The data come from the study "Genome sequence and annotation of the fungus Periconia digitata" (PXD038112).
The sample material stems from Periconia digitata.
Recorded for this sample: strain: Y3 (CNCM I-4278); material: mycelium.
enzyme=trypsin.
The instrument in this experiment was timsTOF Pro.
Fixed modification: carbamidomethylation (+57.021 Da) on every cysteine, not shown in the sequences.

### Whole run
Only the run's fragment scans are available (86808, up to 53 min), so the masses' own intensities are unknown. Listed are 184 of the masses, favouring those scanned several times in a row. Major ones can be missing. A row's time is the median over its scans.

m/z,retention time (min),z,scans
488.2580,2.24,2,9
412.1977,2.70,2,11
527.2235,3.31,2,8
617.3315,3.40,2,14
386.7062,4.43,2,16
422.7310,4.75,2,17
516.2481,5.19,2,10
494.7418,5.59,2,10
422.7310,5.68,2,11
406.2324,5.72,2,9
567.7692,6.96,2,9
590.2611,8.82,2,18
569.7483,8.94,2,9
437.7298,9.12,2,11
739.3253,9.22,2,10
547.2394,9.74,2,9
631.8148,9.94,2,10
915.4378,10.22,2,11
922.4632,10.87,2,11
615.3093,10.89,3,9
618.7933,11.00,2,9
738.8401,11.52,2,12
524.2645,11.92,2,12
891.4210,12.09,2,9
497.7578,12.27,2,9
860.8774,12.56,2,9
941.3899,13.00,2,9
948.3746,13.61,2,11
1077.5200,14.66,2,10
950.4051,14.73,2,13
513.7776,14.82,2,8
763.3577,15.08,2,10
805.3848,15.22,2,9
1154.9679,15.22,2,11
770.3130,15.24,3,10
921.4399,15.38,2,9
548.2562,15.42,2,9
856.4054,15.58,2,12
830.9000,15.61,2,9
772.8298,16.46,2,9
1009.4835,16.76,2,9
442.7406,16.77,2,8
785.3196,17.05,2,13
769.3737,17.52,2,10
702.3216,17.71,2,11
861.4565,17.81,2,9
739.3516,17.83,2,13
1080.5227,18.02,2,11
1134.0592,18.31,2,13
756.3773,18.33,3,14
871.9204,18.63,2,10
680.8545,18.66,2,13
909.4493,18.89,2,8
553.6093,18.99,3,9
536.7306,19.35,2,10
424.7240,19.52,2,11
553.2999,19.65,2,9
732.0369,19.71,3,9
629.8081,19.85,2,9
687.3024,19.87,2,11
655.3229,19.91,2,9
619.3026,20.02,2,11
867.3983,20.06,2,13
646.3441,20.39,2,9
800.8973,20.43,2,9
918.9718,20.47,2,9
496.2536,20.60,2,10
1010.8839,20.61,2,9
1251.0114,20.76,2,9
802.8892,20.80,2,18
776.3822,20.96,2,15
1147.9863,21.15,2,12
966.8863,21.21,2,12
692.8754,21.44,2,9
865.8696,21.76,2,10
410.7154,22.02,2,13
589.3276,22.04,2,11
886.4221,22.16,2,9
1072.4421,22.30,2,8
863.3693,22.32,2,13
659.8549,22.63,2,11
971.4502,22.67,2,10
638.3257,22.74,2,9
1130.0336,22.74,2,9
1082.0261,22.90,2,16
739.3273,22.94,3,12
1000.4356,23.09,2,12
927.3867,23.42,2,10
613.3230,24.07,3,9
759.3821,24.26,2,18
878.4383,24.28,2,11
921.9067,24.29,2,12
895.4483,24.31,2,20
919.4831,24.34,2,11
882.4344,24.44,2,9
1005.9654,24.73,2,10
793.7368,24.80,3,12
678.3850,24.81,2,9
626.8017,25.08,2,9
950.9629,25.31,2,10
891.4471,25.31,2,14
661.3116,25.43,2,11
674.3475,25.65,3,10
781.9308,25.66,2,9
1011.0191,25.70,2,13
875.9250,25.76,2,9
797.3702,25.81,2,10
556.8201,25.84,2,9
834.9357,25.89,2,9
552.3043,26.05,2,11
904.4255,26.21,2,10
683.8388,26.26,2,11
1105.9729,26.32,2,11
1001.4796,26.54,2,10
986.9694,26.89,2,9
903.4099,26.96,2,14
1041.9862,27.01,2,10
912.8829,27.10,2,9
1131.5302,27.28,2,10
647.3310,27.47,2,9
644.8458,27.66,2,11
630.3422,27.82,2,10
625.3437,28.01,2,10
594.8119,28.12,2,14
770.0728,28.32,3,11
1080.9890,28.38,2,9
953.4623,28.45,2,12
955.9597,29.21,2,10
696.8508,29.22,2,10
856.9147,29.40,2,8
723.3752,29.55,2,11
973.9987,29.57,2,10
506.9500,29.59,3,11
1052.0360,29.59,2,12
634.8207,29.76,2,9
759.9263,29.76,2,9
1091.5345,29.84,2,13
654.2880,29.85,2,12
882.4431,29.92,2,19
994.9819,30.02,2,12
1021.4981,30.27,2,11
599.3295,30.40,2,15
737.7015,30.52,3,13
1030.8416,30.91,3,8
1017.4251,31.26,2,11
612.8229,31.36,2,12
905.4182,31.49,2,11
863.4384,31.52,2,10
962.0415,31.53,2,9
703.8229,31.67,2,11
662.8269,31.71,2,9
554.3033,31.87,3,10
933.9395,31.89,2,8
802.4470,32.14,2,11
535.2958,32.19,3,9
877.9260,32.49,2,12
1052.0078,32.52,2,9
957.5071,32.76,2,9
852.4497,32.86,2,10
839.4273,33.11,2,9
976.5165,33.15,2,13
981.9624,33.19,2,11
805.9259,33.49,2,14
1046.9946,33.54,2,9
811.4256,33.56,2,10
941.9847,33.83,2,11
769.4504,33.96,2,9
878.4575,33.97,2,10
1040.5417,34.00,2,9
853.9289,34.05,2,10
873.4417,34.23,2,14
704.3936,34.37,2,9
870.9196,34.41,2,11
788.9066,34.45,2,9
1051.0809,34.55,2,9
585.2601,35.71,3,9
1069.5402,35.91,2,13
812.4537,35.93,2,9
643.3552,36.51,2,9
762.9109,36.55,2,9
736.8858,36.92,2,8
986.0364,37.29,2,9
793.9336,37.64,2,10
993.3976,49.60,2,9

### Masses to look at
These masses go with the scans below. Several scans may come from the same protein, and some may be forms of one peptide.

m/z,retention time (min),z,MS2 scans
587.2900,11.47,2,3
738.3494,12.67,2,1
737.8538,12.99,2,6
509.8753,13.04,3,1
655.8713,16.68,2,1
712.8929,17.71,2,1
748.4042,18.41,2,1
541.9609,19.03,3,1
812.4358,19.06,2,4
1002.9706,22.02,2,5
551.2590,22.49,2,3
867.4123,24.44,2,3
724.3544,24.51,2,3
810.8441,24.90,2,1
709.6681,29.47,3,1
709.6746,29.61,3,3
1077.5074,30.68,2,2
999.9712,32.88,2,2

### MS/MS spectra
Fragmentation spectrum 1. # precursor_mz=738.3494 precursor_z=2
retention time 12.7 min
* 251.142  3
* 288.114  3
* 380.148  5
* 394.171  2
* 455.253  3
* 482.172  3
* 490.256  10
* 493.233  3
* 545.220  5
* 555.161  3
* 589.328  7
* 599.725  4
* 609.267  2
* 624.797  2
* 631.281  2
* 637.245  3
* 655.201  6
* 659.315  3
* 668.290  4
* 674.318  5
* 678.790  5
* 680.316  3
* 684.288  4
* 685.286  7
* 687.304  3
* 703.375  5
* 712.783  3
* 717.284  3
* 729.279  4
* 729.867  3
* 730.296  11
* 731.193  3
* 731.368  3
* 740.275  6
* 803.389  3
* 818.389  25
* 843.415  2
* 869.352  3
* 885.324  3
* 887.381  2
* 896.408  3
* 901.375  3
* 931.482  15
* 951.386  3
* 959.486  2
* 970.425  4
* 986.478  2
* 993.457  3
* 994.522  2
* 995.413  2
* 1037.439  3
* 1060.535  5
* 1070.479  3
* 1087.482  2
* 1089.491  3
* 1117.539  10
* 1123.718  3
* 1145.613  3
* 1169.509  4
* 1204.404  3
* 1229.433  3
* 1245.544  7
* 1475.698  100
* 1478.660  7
Fragment assignments: y_4 at 490.256, y_5 at 589.328, y_6 at 703.375, y_7 at 818.389, y_8 at 931.482, y_9 at 1060.535, y_10 at 1117.539, y_12²⁺ at 674.318, b_6 at 545.220, b_9 at 887.381, b_11 at 1087.482, b_9-H2O at 869.352, b_11-NH3 at 1070.479, prec at 1475.698
Rank 1: GATEGELN[Deamidated]NVTNQK (0.90); alternatively GATEGELNN[Deamidated]VTNQK (0.10)
The doubt is over which residue is modified.
From: Uncharacterized protein (PDIGIT_LOCUS6694, A0A9W4UCF4)

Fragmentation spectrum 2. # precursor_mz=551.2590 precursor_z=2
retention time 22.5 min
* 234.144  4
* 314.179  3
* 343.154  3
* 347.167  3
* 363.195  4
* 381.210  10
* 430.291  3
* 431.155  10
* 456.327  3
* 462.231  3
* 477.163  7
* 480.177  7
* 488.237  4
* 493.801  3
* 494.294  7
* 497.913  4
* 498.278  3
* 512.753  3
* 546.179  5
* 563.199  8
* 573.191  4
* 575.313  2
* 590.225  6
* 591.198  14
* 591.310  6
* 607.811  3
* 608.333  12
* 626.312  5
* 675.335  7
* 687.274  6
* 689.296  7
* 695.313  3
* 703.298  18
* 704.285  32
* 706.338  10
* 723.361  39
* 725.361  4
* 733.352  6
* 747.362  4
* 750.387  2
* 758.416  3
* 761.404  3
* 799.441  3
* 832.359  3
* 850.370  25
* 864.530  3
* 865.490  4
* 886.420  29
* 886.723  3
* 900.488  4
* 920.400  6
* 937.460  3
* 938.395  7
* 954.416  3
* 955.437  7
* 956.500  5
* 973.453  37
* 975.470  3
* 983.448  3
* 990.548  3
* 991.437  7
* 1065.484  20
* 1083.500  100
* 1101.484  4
Fragment assignments: y_2 at 234.144, y_3 at 381.210, y_4 at 494.294, y_5 at 608.333, y_6 at 723.361, y_7 at 886.420, y_8 at 973.453, y_3-H2O at 363.195, y_5-NH3 at 591.310, y_6-NH3 at 706.338, y_8-H2O at 955.437, b_4-NH3 at 477.163, b_5-NH3 at 591.198, b_6-H2O at 703.298, b_6-NH3 at 704.285, b_7-H2O at 850.370, internal NLFS at 462.231
Rank 1: QSYDNLFSK (0.99)
From: Uncharacterized protein (PDIGIT_LOCUS6694, A0A9W4UCF4)

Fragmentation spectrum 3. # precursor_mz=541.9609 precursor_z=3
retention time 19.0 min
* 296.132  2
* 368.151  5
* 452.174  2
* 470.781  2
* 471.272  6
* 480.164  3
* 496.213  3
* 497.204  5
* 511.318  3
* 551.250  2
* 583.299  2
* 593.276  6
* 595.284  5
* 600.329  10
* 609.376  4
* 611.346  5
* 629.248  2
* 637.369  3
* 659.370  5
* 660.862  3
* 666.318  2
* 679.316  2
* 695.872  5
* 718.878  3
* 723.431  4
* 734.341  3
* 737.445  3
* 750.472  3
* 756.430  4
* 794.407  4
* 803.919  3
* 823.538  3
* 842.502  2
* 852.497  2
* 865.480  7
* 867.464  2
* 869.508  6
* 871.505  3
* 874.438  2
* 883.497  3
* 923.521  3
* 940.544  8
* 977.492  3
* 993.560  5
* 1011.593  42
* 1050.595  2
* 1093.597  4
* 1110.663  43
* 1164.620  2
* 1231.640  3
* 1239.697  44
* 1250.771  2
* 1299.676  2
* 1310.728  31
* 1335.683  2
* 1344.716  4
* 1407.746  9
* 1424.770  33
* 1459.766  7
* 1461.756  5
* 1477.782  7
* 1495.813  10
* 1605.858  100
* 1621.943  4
Fragment assignments: y_5 at 600.329, y_6 at 756.430, y_7 at 869.508, y_8 at 940.544, y_8²⁺ at 470.781, y_9 at 1011.593, y_10 at 1110.663, y_11 at 1239.697, y_12 at 1310.728, y_13 at 1424.770, y_14 at 1495.813, b_14 at 1477.782, y_5-NH3 at 583.299, y_7-NH3 at 852.497, y_8-NH3 at 923.521, y_9-H2O at 993.560, y_11-H2O²⁺ at 611.346, y_13-NH3 at 1407.746, b_3-H2O at 296.132, b_4-NH3 at 368.151, b_5-H2O at 496.213, b_5-NH3 at 497.204, b_6-H2O at 595.284, b_7-H2O at 666.318, b_12-H2O at 1231.640, b_13-H2O at 1344.716, b_14-H2O at 1459.766
Rank 1: QANAEVAALRPQLDK (0.99)
From: Uncharacterized protein (PDIGIT_LOCUS6694, A0A9W4UCF4)

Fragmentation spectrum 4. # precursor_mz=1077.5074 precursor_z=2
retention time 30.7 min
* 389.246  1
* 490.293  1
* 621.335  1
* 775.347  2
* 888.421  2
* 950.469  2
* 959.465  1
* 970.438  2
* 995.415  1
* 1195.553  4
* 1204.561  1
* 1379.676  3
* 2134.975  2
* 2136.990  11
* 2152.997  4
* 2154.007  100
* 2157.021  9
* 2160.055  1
Fragment assignments: y_3 at 389.246, y_4 at 490.293, y_5 at 621.335, y_8 at 950.469, y_10 at 1195.553, y_12 at 1379.676, y_17²⁺ at 970.438, b_7 at 775.347, b_8 at 888.421, b_9 at 959.465, b_11 at 1204.561, prec at 2154.007
Rank 1: LTQDSTELANMSNQMTTLR (0.90)
From: Uncharacterized protein (PDIGIT_LOCUS6694, A0A9W4UCF4)

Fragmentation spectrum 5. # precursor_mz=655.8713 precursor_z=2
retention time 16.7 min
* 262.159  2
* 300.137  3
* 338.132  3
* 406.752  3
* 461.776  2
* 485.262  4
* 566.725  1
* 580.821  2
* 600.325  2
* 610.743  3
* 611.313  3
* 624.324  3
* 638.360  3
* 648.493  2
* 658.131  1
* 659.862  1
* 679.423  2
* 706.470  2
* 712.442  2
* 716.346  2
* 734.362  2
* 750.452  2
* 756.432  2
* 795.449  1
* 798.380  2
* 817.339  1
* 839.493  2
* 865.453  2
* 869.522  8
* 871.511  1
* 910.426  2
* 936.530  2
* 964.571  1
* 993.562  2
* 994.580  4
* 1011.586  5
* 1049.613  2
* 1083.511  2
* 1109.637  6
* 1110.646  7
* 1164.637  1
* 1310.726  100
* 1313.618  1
Relative to scan 3, this peptide measures about 313.13 Da lighter. Recurring here: scan 3's y_5, y_6, y_7, y_9 and y_10. Moved by the same mass: that scan's b_14 to 1164.637 (b_11 here).
Fragment assignments: y_5 at 600.325, y_6 at 756.432, y_7 at 869.522, y_9 at 1011.586, y_10 at 1110.646, b_9 at 936.530, b_10 at 1049.613, b_11 at 1164.637, y_8-H2O²⁺ at 461.776, y_9-NH3 at 994.580
Rank 1: AEVAALRPQLDK (0.99)
From: Uncharacterized protein (PDIGIT_LOCUS6694, A0A9W4UCF4)

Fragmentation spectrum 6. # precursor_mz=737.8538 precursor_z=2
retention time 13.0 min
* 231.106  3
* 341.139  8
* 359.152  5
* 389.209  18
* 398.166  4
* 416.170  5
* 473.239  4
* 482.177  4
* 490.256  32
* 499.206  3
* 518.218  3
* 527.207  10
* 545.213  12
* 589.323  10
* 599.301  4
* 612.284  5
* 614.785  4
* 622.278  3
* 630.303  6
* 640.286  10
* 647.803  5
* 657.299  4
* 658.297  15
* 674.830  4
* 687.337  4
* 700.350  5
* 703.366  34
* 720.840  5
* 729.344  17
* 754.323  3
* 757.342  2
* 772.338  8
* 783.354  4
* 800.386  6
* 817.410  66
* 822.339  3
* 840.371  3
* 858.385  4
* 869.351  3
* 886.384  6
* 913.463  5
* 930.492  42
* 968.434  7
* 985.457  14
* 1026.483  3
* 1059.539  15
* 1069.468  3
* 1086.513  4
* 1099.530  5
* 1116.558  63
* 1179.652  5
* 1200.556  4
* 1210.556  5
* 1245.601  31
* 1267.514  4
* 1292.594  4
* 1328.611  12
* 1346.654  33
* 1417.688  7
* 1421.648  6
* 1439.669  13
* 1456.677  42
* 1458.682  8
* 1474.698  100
Against scan 1, this peptide measures about 0.99 Da lighter. Recurring here: scan 1's b_6, y_4, y_5 and y_6. Moved by the same mass: scan 1's b_9 to 886.384, b_11 to 1086.513, y_7 to 817.410, y_8 to 930.492, y_9 to 1059.539.
Fragment assignments: y_3 at 389.209, y_4 at 490.256, y_5 at 589.323, y_6 at 703.366, y_7 at 817.410, y_8 at 930.492, y_9 at 1059.539, y_10 at 1116.558, y_11 at 1245.601, y_12 at 1346.654, y_13 at 1417.688, b_4 at 359.152, b_5 at 416.170, b_6 at 545.213, b_7 at 658.297, b_8 at 772.338, b_9 at 886.384, b_10 at 985.457, b_11 at 1086.513, b_12 at 1200.556, b_13 at 1328.611, y_4-NH3 at 473.239, y_7-NH3 at 800.386, y_8-NH3 at 913.463, y_10-NH3 at 1099.530, y_11-NH3²⁺ at 614.785, y_13-H2O²⁺ at 700.350, b_4-H2O at 341.139, b_5-H2O at 398.166, b_6-H2O at 527.207, b_7-H2O at 640.286, b_8-H2O at 754.323, b_9-NH3 at 869.351, b_10-NH3 at 968.434, b_11-NH3 at 1069.468, a_7 at 630.303, a_9 at 858.385, prec-NH3²⁺ at 729.344, prec at 1474.698
Rank 1: GATEGELNNVTNQK (0.99)
From: Uncharacterized protein (PDIGIT_LOCUS6694, A0A9W4UCF4)

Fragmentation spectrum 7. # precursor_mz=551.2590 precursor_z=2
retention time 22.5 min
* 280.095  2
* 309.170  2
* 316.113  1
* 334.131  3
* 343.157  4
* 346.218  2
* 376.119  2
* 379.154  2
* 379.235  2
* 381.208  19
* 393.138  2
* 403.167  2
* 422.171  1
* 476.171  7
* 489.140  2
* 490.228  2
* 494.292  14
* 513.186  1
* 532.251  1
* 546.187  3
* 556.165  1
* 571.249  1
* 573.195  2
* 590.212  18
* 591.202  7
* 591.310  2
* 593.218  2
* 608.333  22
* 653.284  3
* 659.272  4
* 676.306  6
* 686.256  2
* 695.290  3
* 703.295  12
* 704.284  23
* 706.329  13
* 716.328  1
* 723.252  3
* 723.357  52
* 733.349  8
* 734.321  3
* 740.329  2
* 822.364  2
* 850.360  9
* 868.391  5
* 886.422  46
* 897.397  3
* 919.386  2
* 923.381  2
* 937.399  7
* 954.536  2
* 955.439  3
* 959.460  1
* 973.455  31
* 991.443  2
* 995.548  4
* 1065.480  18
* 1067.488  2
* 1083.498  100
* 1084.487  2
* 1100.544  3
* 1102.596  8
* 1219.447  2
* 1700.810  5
The same precursor as scan 2 and at about the same time. Recurring here: that scan's y_3, y_4, y_5, y_6, y_7 and y_8.
Fragment assignments: y_3 at 381.208, y_4 at 494.292, y_5 at 608.333, y_6 at 723.357, y_7 at 886.422, y_8 at 973.455, b_3 at 379.154, y_5-NH3 at 591.310, y_6-NH3 at 706.329, y_8-H2O at 955.439, b_4-H2O at 476.171, b_5-H2O at 590.212, b_5-NH3 at 591.202, b_6-H2O at 703.295, b_6-NH3 at 704.284, b_7-H2O at 850.360, b_8-H2O at 937.399, internal DNL at 343.157, internal YDN at 393.138, internal DNLF at 490.228
Rank 1: QSYDNLFSK (0.99)
From: Uncharacterized protein (PDIGIT_LOCUS6694, A0A9W4UCF4)

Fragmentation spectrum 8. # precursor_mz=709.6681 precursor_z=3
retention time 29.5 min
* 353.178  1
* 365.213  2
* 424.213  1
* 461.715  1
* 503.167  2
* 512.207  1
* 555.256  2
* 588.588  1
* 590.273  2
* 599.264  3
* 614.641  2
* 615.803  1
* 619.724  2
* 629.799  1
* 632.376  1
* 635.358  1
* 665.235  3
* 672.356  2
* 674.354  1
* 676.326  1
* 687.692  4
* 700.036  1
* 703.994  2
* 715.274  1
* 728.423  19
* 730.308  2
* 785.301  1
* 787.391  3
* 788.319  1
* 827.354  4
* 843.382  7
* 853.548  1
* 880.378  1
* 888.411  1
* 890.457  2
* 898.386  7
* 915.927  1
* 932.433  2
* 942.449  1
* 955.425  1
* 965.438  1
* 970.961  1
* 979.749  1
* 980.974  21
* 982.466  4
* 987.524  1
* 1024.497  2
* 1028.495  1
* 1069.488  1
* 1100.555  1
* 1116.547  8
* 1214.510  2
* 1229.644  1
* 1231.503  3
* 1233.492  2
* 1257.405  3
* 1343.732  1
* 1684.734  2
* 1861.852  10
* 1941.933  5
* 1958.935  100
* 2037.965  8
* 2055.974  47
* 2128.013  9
Fragment assignments: y_6 at 728.423, y_10 at 1116.547, y_11 at 1229.644, y_17 at 1861.852, y_18 at 1958.935, y_19 at 2055.974, y_19²⁺ at 1028.495, b_4 at 353.178, b_5 at 424.213, b_6 at 555.256, b_8 at 785.301, b_9 at 898.386, y_15-H2O²⁺ at 843.382, y_18-NH3 at 1941.933, y_18-H2O²⁺ at 970.961, y_19-H2O at 2037.965, b_9-H2O at 880.378, b_19-NH3²⁺ at 982.466, prec-NH3³⁺ at 703.994
Rank 1: APPSAMDDLLGESDPEINKK (0.99)
From: Uncharacterized protein (PDIGIT_LOCUS6694, A0A9W4UCF4)

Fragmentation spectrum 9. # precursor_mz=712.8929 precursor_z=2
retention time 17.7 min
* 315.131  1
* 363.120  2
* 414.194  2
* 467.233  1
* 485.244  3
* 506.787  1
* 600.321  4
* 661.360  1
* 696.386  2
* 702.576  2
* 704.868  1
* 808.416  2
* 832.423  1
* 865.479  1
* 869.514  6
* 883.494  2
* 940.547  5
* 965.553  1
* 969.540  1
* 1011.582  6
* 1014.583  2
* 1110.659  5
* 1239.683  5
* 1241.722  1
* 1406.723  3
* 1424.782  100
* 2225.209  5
Relative to scan 5, this peptide measures about 114.04 Da heavier. Recurring here: scan 5's y_5, y_7, y_9 and y_10.
Fragment assignments: y_5 at 600.321, y_7 at 869.514, y_8 at 940.547, y_9 at 1011.582, y_10 at 1110.659, y_11 at 1239.683, b_3 at 315.131, b_4 at 414.194, b_5 at 485.244, b_5-H2O at 467.233, b_8-NH3 at 808.416, prec at 1424.782
Rank 1: NAEVAALRPQLDK (0.90)
From: Uncharacterized protein (PDIGIT_LOCUS6694, A0A9W4UCF4)

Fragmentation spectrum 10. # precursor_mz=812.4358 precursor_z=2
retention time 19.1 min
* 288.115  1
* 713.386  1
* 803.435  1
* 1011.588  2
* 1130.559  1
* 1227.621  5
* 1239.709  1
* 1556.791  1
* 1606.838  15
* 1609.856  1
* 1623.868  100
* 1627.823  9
Fragment assignments: y_9 at 1011.588, y_11 at 1239.709, prec-H2O²⁺ at 803.435
Rank 1: QANAEVAALRPQLDK (0.60)
From: Uncharacterized protein (PDIGIT_LOCUS6694, A0A9W4UCF4), if the peptide is right

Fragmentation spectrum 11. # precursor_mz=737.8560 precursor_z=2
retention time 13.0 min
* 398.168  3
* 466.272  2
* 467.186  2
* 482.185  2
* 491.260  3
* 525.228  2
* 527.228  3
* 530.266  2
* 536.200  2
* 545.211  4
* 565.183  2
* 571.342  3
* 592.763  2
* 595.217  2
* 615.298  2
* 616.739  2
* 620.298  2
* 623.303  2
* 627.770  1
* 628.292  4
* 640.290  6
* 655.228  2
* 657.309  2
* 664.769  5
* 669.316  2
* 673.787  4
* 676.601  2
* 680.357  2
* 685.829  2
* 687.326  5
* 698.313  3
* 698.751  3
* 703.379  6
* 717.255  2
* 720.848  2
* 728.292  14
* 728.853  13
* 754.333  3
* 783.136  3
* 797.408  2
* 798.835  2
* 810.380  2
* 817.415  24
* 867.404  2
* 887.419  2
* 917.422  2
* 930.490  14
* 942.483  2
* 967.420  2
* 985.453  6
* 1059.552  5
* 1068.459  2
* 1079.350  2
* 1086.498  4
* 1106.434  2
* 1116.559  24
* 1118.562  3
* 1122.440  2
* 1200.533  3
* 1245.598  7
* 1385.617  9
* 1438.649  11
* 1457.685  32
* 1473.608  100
Same precursor as scan 6 and at about the same time. The peaks in common include that scan's b_11, b_12, y_6, y_7, y_8, y_9, y_10 and y_11.
Fragment assignments: y_6 at 703.379, y_7 at 817.415, y_8 at 930.490, y_9 at 1059.552, y_9²⁺ at 530.266, y_10 at 1116.559, y_11 at 1245.598, y_11²⁺ at 623.303, b_6 at 545.211, b_10 at 985.453, b_11 at 1086.498, b_12 at 1200.533, b_5-H2O at 398.168, b_7-H2O at 640.290, b_8-H2O at 754.333, prec-H2O²⁺ at 728.853
Rank 1: GATEGELNNVTNQK (0.99)
From: Uncharacterized protein (PDIGIT_LOCUS6694, A0A9W4UCF4)

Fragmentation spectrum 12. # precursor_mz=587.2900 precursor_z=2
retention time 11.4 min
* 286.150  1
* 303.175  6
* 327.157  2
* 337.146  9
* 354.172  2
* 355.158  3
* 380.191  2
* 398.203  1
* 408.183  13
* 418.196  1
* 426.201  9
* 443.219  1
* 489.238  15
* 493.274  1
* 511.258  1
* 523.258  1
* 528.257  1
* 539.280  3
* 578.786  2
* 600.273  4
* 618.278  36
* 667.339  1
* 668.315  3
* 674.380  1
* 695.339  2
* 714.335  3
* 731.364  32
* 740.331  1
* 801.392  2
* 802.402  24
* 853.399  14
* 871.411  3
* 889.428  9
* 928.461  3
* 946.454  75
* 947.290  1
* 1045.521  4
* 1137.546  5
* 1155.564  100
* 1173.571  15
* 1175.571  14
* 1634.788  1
Fragment assignments: y_2 at 303.175, y_3 at 418.196, y_4 at 489.238, y_5 at 618.278, y_6 at 731.364, y_7 at 802.402, y_8 at 889.428, y_9 at 946.454, y_10 at 1045.521, y_10²⁺ at 523.258, b_5 at 443.219, b_9 at 871.411, y_2-NH3 at 286.150, y_5-H2O at 600.273, y_6-NH3 at 714.335, b_4-H2O at 354.172, b_4-NH3 at 355.158, b_5-NH3 at 426.201, b_6-NH3 at 539.280, b_7-H2O at 667.339, b_7-NH3 at 668.315, b_9-H2O at 853.399, prec-NH3²⁺ at 578.786, prec at 1173.571
Rank 1: QVGSALEADQR (0.99)
From: Uncharacterized protein (PDIGIT_LOCUS6694, A0A9W4UCF4)

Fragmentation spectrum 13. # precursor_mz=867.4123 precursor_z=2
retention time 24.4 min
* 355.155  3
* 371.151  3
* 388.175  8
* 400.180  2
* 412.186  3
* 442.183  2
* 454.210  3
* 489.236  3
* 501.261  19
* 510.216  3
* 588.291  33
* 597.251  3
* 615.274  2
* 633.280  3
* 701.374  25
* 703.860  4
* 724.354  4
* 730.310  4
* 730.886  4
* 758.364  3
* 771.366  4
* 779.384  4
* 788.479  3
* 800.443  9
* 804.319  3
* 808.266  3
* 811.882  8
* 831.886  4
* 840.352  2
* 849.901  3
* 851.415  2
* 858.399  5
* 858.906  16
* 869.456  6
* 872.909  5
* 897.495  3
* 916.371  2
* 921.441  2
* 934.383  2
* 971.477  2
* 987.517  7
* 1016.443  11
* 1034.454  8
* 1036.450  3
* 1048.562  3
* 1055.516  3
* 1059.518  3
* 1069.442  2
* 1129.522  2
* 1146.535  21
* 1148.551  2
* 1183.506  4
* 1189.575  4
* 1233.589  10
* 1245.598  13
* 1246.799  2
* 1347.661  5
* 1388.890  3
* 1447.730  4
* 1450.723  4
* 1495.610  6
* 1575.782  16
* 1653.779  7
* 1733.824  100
Fragment assignments: y_4 at 501.261, y_5 at 588.291, y_6 at 701.374, y_7 at 800.443, y_11 at 1245.598, y_13 at 1447.730, y_13²⁺ at 724.354, y_14 at 1575.782, b_4 at 388.175, b_5 at 489.236, b_7 at 633.280, b_9 at 934.383, b_11 at 1146.535, b_12 at 1233.589, y_14-H2O²⁺ at 779.384, b_4-NH3 at 371.151, b_7-H2O at 615.274, b_8-H2O at 730.310, b_9-H2O at 916.371, b_10-NH3 at 1016.443, b_11-NH3 at 1129.522, prec-H2O²⁺ at 858.399, prec-NH3²⁺ at 858.906, prec at 1733.824
Rank 1: SAQTTGSDWVISPQEK (0.99)
From: Uncharacterized protein (PDIGIT_LOCUS6694, A0A9W4UCF4)

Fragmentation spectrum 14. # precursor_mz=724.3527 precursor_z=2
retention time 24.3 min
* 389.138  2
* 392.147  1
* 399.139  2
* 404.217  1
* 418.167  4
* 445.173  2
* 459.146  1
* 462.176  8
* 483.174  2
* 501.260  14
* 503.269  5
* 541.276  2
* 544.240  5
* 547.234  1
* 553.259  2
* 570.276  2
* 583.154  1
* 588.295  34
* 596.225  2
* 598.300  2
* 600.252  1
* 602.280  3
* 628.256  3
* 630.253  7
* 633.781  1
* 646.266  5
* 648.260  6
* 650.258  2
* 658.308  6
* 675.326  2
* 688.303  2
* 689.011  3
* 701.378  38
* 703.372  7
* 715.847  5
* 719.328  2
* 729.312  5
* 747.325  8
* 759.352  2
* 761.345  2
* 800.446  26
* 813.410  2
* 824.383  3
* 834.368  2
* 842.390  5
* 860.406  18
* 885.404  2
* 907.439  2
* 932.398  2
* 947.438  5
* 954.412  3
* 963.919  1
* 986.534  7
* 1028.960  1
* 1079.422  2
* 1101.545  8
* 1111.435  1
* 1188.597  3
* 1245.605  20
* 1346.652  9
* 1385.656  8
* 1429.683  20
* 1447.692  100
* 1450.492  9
Compared with scan 13, the neutral mass is about 286.12 Da lighter. Recurring here: that scan's y_4, y_5, y_6, y_7 and y_11. Moved by the same mass: scan 13's b_9 to 648.260 (b_6 here), b_11 to 860.406 (b_8 here).
Fragment assignments: y_3 at 404.217, y_4 at 501.260, y_5 at 588.295, y_6 at 701.378, y_7 at 800.446, y_8 at 986.534, y_9 at 1101.545, y_10 at 1188.597, y_11 at 1245.605, y_12 at 1346.652, b_5 at 462.176, b_6 at 648.260, b_7 at 747.325, b_8 at 860.406, b_9 at 947.438, y_5-H2O at 570.276, b_6-H2O at 630.253, b_7-H2O at 729.312, b_8-H2O at 842.390, a_7 at 719.328, prec-NH3²⁺ at 715.847, prec at 1447.692
Rank 1: TTGSDWVISPQEK (0.99)
From: Uncharacterized protein (PDIGIT_LOCUS6694, A0A9W4UCF4)

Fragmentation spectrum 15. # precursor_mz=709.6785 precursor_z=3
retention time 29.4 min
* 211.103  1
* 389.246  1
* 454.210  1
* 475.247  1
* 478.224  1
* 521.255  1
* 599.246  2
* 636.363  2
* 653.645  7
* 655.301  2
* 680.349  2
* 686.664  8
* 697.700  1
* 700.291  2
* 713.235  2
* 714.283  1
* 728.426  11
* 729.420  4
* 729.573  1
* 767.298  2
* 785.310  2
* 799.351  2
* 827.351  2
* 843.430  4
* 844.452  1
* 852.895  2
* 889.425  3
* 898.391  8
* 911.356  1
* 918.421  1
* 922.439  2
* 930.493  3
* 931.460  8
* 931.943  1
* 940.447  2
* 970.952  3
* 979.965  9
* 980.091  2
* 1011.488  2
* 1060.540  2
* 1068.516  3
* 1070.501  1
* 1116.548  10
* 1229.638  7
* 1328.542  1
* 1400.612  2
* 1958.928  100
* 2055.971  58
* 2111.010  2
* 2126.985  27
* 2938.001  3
The same precursor as scan 8 and at about the same time. Recurring here: scan 8's b_8, b_9, y_6, y_10, y_11, y_18 and y_19.
Fragment assignments: y_3 at 389.246, y_6 at 728.426, y_8 at 930.493, y_10 at 1116.548, y_11 at 1229.638, y_17²⁺ at 931.460, y_18 at 1958.928, y_18²⁺ at 979.965, y_18³⁺ at 653.645, y_19 at 2055.971, b_8 at 785.310, b_9 at 898.391, b_10 at 1011.488, b_11 at 1068.516, y_9-H2O²⁺ at 521.255, y_17-H2O²⁺ at 922.439, y_18-H2O²⁺ at 970.952, b_8-H2O at 767.298, internal PPSAMD at 599.246
Rank 1: APPSAMDDLLGESDPEINKK (0.99)
From: Uncharacterized protein (PDIGIT_LOCUS6694, A0A9W4UCF4)

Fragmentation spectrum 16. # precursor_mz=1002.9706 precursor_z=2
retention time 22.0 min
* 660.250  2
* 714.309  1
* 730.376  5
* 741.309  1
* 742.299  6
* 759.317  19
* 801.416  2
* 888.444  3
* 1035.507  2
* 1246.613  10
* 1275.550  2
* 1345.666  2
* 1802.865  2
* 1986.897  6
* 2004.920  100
Fragment assignments: y_7 at 730.376, y_8 at 801.416, y_9 at 888.444, y_10 at 1035.507, y_12 at 1246.613, y_13 at 1345.666, y_17 at 1802.865, b_6 at 660.250, b_7 at 759.317, b_12 at 1275.550, b_7-H2O at 741.309, b_7-NH3 at 742.299, prec at 2004.920
Rank 1: SDSQNQVPNFSAPSGQSVR (0.90)
From: Uncharacterized protein (PDIGIT_LOCUS6694, A0A9W4UCF4)

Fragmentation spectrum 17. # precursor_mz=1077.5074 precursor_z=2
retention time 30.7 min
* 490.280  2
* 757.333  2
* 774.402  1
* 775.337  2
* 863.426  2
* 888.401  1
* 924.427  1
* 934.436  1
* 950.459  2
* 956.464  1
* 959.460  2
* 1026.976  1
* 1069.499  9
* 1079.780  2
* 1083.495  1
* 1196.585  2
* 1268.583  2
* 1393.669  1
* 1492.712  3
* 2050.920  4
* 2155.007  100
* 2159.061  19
The same precursor as scan 4 and at about the same time. Shared peaks include scan 4's b_7, b_9 and y_8.
Fragment assignments: y_7 at 863.426, y_8 at 950.459, b_7 at 775.337, b_9 at 959.460, b_7-H2O at 757.333
Rank 1: LTQDSTELANMSNQMTTLR (0.60)
From: Uncharacterized protein (PDIGIT_LOCUS6694, A0A9W4UCF4), if the peptide is right

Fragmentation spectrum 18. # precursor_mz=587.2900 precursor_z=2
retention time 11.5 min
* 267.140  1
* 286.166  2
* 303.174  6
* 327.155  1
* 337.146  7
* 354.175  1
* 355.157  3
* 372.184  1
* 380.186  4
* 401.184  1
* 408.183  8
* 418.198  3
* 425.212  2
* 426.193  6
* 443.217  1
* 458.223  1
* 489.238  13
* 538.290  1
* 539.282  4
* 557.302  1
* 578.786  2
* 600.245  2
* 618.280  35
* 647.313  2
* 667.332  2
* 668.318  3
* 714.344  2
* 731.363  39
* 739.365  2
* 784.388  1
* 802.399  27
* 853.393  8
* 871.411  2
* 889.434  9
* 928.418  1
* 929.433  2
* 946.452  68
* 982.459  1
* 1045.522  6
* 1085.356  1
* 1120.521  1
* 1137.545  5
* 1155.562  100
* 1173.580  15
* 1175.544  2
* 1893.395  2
The same precursor as scan 12 and at about the same time. Shared peaks include that scan's y_3, y_4, y_5, y_6, y_7, y_8, y_9 and y_10.
Fragment assignments: y_2 at 303.174, y_3 at 418.198, y_4 at 489.238, y_5 at 618.280, y_6 at 731.363, y_7 at 802.399, y_8 at 889.434, y_9 at 946.452, y_10 at 1045.522, b_4 at 372.184, b_5 at 443.217, b_9 at 871.411, y_6-NH3 at 714.344, y_7-H2O at 784.388, y_9-NH3 at 929.433, b_3-H2O at 267.140, b_4-H2O at 354.175, b_4-NH3 at 355.157, b_5-H2O at 425.212, b_5-NH3 at 426.193, b_6-H2O at 538.290, b_6-NH3 at 539.282, b_7-H2O at 667.332, b_7-NH3 at 668.318, b_8-NH3 at 739.365, b_9-H2O at 853.393, prec-NH3²⁺ at 578.786, prec at 1173.580
Rank 1: QVGSALEADQR (0.99)
From: Uncharacterized protein (PDIGIT_LOCUS6694, A0A9W4UCF4)

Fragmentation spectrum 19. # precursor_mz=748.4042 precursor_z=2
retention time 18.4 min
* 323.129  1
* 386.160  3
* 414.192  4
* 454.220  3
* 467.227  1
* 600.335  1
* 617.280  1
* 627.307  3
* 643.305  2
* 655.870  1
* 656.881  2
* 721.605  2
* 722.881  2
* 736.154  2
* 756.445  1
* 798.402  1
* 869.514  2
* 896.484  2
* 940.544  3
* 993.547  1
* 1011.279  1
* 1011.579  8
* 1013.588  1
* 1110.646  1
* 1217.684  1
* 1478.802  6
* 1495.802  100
Against scan 9, this peptide measures about 71.02 Da heavier. The peaks in common include that scan's y_5, y_7, y_8, y_9 and y_10. Moved by the same mass: scan 9's b_3 to 386.160 (b_4 here).
Fragment assignments: y_5 at 600.335, y_6 at 756.445, y_7 at 869.514, y_8 at 940.544, y_9 at 1011.579, y_10 at 1110.646, y_12²⁺ at 655.870, b_4 at 386.160, b_7 at 627.307, b_9 at 896.484, b_10 at 993.547, b_5-H2O at 467.227, b_12-NH3 at 1217.684, prec at 1495.802
Rank 1: ANAEVAALRPQLDK (0.99)
From: Uncharacterized protein (PDIGIT_LOCUS6694, A0A9W4UCF4)

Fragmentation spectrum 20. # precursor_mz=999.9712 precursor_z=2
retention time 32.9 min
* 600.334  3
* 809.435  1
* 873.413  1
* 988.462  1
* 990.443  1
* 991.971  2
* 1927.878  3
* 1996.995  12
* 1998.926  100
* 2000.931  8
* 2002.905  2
Against scan 15, the neutral mass is about 128.09 Da lighter. Moved by the same mass: scan 15's y_6 to 600.334 (y_5 here), y_10 to 988.462 (y_9 here), y_19 to 1927.878 (y_18 here).
Fragment assignments: y_5 at 600.334, y_9 at 988.462, y_18 at 1927.878, prec at 1998.926
Rank 1: APPSAMDDLLGESDPEINK (0.60)
From: Uncharacterized protein (PDIGIT_LOCUS6694, A0A9W4UCF4), if the peptide is right

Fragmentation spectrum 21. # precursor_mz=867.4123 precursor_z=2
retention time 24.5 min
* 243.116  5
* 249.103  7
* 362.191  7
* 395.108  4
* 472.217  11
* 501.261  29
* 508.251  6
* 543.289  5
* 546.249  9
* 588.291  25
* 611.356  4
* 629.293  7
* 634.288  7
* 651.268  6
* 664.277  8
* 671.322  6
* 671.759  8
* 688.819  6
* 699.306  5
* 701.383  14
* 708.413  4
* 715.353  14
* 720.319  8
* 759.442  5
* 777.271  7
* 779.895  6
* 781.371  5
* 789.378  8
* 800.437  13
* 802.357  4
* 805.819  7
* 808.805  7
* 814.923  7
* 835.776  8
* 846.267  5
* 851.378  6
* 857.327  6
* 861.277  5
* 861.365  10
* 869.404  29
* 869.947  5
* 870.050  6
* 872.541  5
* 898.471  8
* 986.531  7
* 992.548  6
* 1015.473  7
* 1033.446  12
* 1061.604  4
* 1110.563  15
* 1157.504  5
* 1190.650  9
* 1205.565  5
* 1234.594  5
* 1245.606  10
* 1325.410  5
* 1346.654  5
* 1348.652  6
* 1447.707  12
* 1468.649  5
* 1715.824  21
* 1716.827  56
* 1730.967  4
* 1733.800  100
Same precursor as scan 13 and at about the same time. The peaks in common include that scan's y_4, y_5, y_6, y_7, y_11 and y_13.
Fragment assignments: y_4 at 501.261, y_5 at 588.291, y_6 at 701.383, y_7 at 800.437, y_8 at 986.531, y_11 at 1245.606, y_12 at 1346.654, y_13 at 1447.707, b_6 at 546.249, b_10 at 1033.446, y_13-H2O²⁺ at 715.353
Rank 1: SAQTTGSDWVISPQEK (0.99)
From: Uncharacterized protein (PDIGIT_LOCUS6694, A0A9W4UCF4)

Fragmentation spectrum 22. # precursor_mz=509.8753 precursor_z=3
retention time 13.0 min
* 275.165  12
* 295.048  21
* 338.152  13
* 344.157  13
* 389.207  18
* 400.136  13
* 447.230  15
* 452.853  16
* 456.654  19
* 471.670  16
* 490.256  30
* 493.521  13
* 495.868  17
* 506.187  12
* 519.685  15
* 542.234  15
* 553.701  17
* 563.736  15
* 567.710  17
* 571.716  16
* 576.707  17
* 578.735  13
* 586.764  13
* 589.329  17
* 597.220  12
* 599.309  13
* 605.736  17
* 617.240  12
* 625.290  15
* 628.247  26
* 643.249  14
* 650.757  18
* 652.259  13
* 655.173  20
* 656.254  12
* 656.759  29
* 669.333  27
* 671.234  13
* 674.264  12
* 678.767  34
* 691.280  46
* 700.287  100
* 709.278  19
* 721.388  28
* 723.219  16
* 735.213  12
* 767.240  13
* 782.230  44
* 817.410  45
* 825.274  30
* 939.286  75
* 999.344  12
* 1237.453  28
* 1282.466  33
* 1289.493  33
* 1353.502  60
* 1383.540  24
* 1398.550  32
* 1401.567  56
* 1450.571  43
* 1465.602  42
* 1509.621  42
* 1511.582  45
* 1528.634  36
Fragment assignments: y_2 at 275.165, y_3 at 389.207, y_4 at 490.256, y_5 at 589.329, y_7 at 817.410, y_12²⁺ at 700.287, b_8 at 825.274, b_9 at 939.286, y_12-H2O²⁺ at 691.280
Rank 1: GATEGELNNVTNQK with an iron(III) ion in place of three protons (+52.911 Da) (unlocalised) (0.40)
From: Uncharacterized protein (PDIGIT_LOCUS6694, A0A9W4UCF4), if the peptide is right

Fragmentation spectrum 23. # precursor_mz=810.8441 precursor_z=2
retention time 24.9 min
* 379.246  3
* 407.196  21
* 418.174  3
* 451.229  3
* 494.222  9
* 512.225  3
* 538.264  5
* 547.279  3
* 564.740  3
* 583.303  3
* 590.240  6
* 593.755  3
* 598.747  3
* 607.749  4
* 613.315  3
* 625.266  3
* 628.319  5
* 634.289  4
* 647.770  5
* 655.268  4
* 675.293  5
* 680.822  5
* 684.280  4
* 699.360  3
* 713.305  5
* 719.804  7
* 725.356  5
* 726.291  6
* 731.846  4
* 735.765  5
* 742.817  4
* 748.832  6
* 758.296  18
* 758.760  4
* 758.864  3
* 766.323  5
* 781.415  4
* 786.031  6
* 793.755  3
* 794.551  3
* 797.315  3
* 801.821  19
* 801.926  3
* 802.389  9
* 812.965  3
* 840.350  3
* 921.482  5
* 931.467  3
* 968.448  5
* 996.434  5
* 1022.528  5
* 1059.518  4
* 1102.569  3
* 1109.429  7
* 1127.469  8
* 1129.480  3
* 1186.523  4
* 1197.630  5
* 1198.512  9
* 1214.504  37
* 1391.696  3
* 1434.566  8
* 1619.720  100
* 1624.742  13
Fragment assignments: y_4 at 407.196, y_5 at 494.222, y_6 at 625.266, y_8 at 840.350, b_5 at 538.264, b_9 at 996.434, b_10 at 1127.469, b_11 at 1214.504, b_6-H2O at 634.289, internal PQPQ at 451.229
Rank 1: SPQPQNENTMSPSGF (0.85)
From: Uncharacterized protein (PDIGIT_LOCUS6694, A0A9W4UCF4)

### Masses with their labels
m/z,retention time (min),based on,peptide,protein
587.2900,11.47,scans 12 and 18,QVGSALEADQR,Uncharacterized protein (A0A9W4UCF4)
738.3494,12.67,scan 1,GATEGELN[Deamidated]NVTNQK (site uncertain),Uncharacterized protein (A0A9W4UCF4)
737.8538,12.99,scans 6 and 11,GATEGELNNVTNQK,Uncharacterized protein (A0A9W4UCF4)
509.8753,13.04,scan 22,GATEGELNNVTNQK with an iron(III) ion in place of three protons (+52.911 Da); the site is not settled (only a guess),"Uncharacterized protein (A0A9W4UCF4), if the peptide is right"
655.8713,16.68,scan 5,AEVAALRPQLDK,Uncharacterized protein (A0A9W4UCF4)
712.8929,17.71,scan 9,NAEVAALRPQLDK,Uncharacterized protein (A0A9W4UCF4)
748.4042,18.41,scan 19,ANAEVAALRPQLDK,Uncharacterized protein (A0A9W4UCF4)
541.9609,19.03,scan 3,QANAEVAALRPQLDK,Uncharacterized protein (A0A9W4UCF4)
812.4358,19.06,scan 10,QANAEVAALRPQLDK (uncertain),"Uncharacterized protein (A0A9W4UCF4), if the peptide is right"
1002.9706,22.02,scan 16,SDSQNQVPNFSAPSGQSVR,Uncharacterized protein (A0A9W4UCF4)
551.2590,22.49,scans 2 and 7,QSYDNLFSK,Uncharacterized protein (A0A9W4UCF4)
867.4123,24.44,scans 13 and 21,SAQTTGSDWVISPQEK,Uncharacterized protein (A0A9W4UCF4)
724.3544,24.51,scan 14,TTGSDWVISPQEK,Uncharacterized protein (A0A9W4UCF4)
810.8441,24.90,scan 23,SPQPQNENTMSPSGF,Uncharacterized protein (A0A9W4UCF4)
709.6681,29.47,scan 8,APPSAMDDLLGESDPEINKK,Uncharacterized protein (A0A9W4UCF4)
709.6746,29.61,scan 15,APPSAMDDLLGESDPEINKK,Uncharacterized protein (A0A9W4UCF4)
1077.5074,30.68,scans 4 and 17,LTQDSTELANMSNQMTTLR,Uncharacterized protein (A0A9W4UCF4)
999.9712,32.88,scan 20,APPSAMDDLLGESDPEINK (uncertain),"Uncharacterized protein (A0A9W4UCF4), if the peptide is right"

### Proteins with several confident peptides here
- Scans 1, 2, 3, 4, 5, 6, 7, 8, 9, 11, 12, 13, 14, 15, 16, 18, 19, 21 and 23: 13 peptides of Uncharacterized protein (PDIGIT_LOCUS6694, A0A9W4UCF4). These scans cover residues 277-301, 500-538, 549-562, 620-630, 641-655, 727-741 and 772-790 of its 1410 residues. Scans 10, 17, 20 and 22 may belong here too.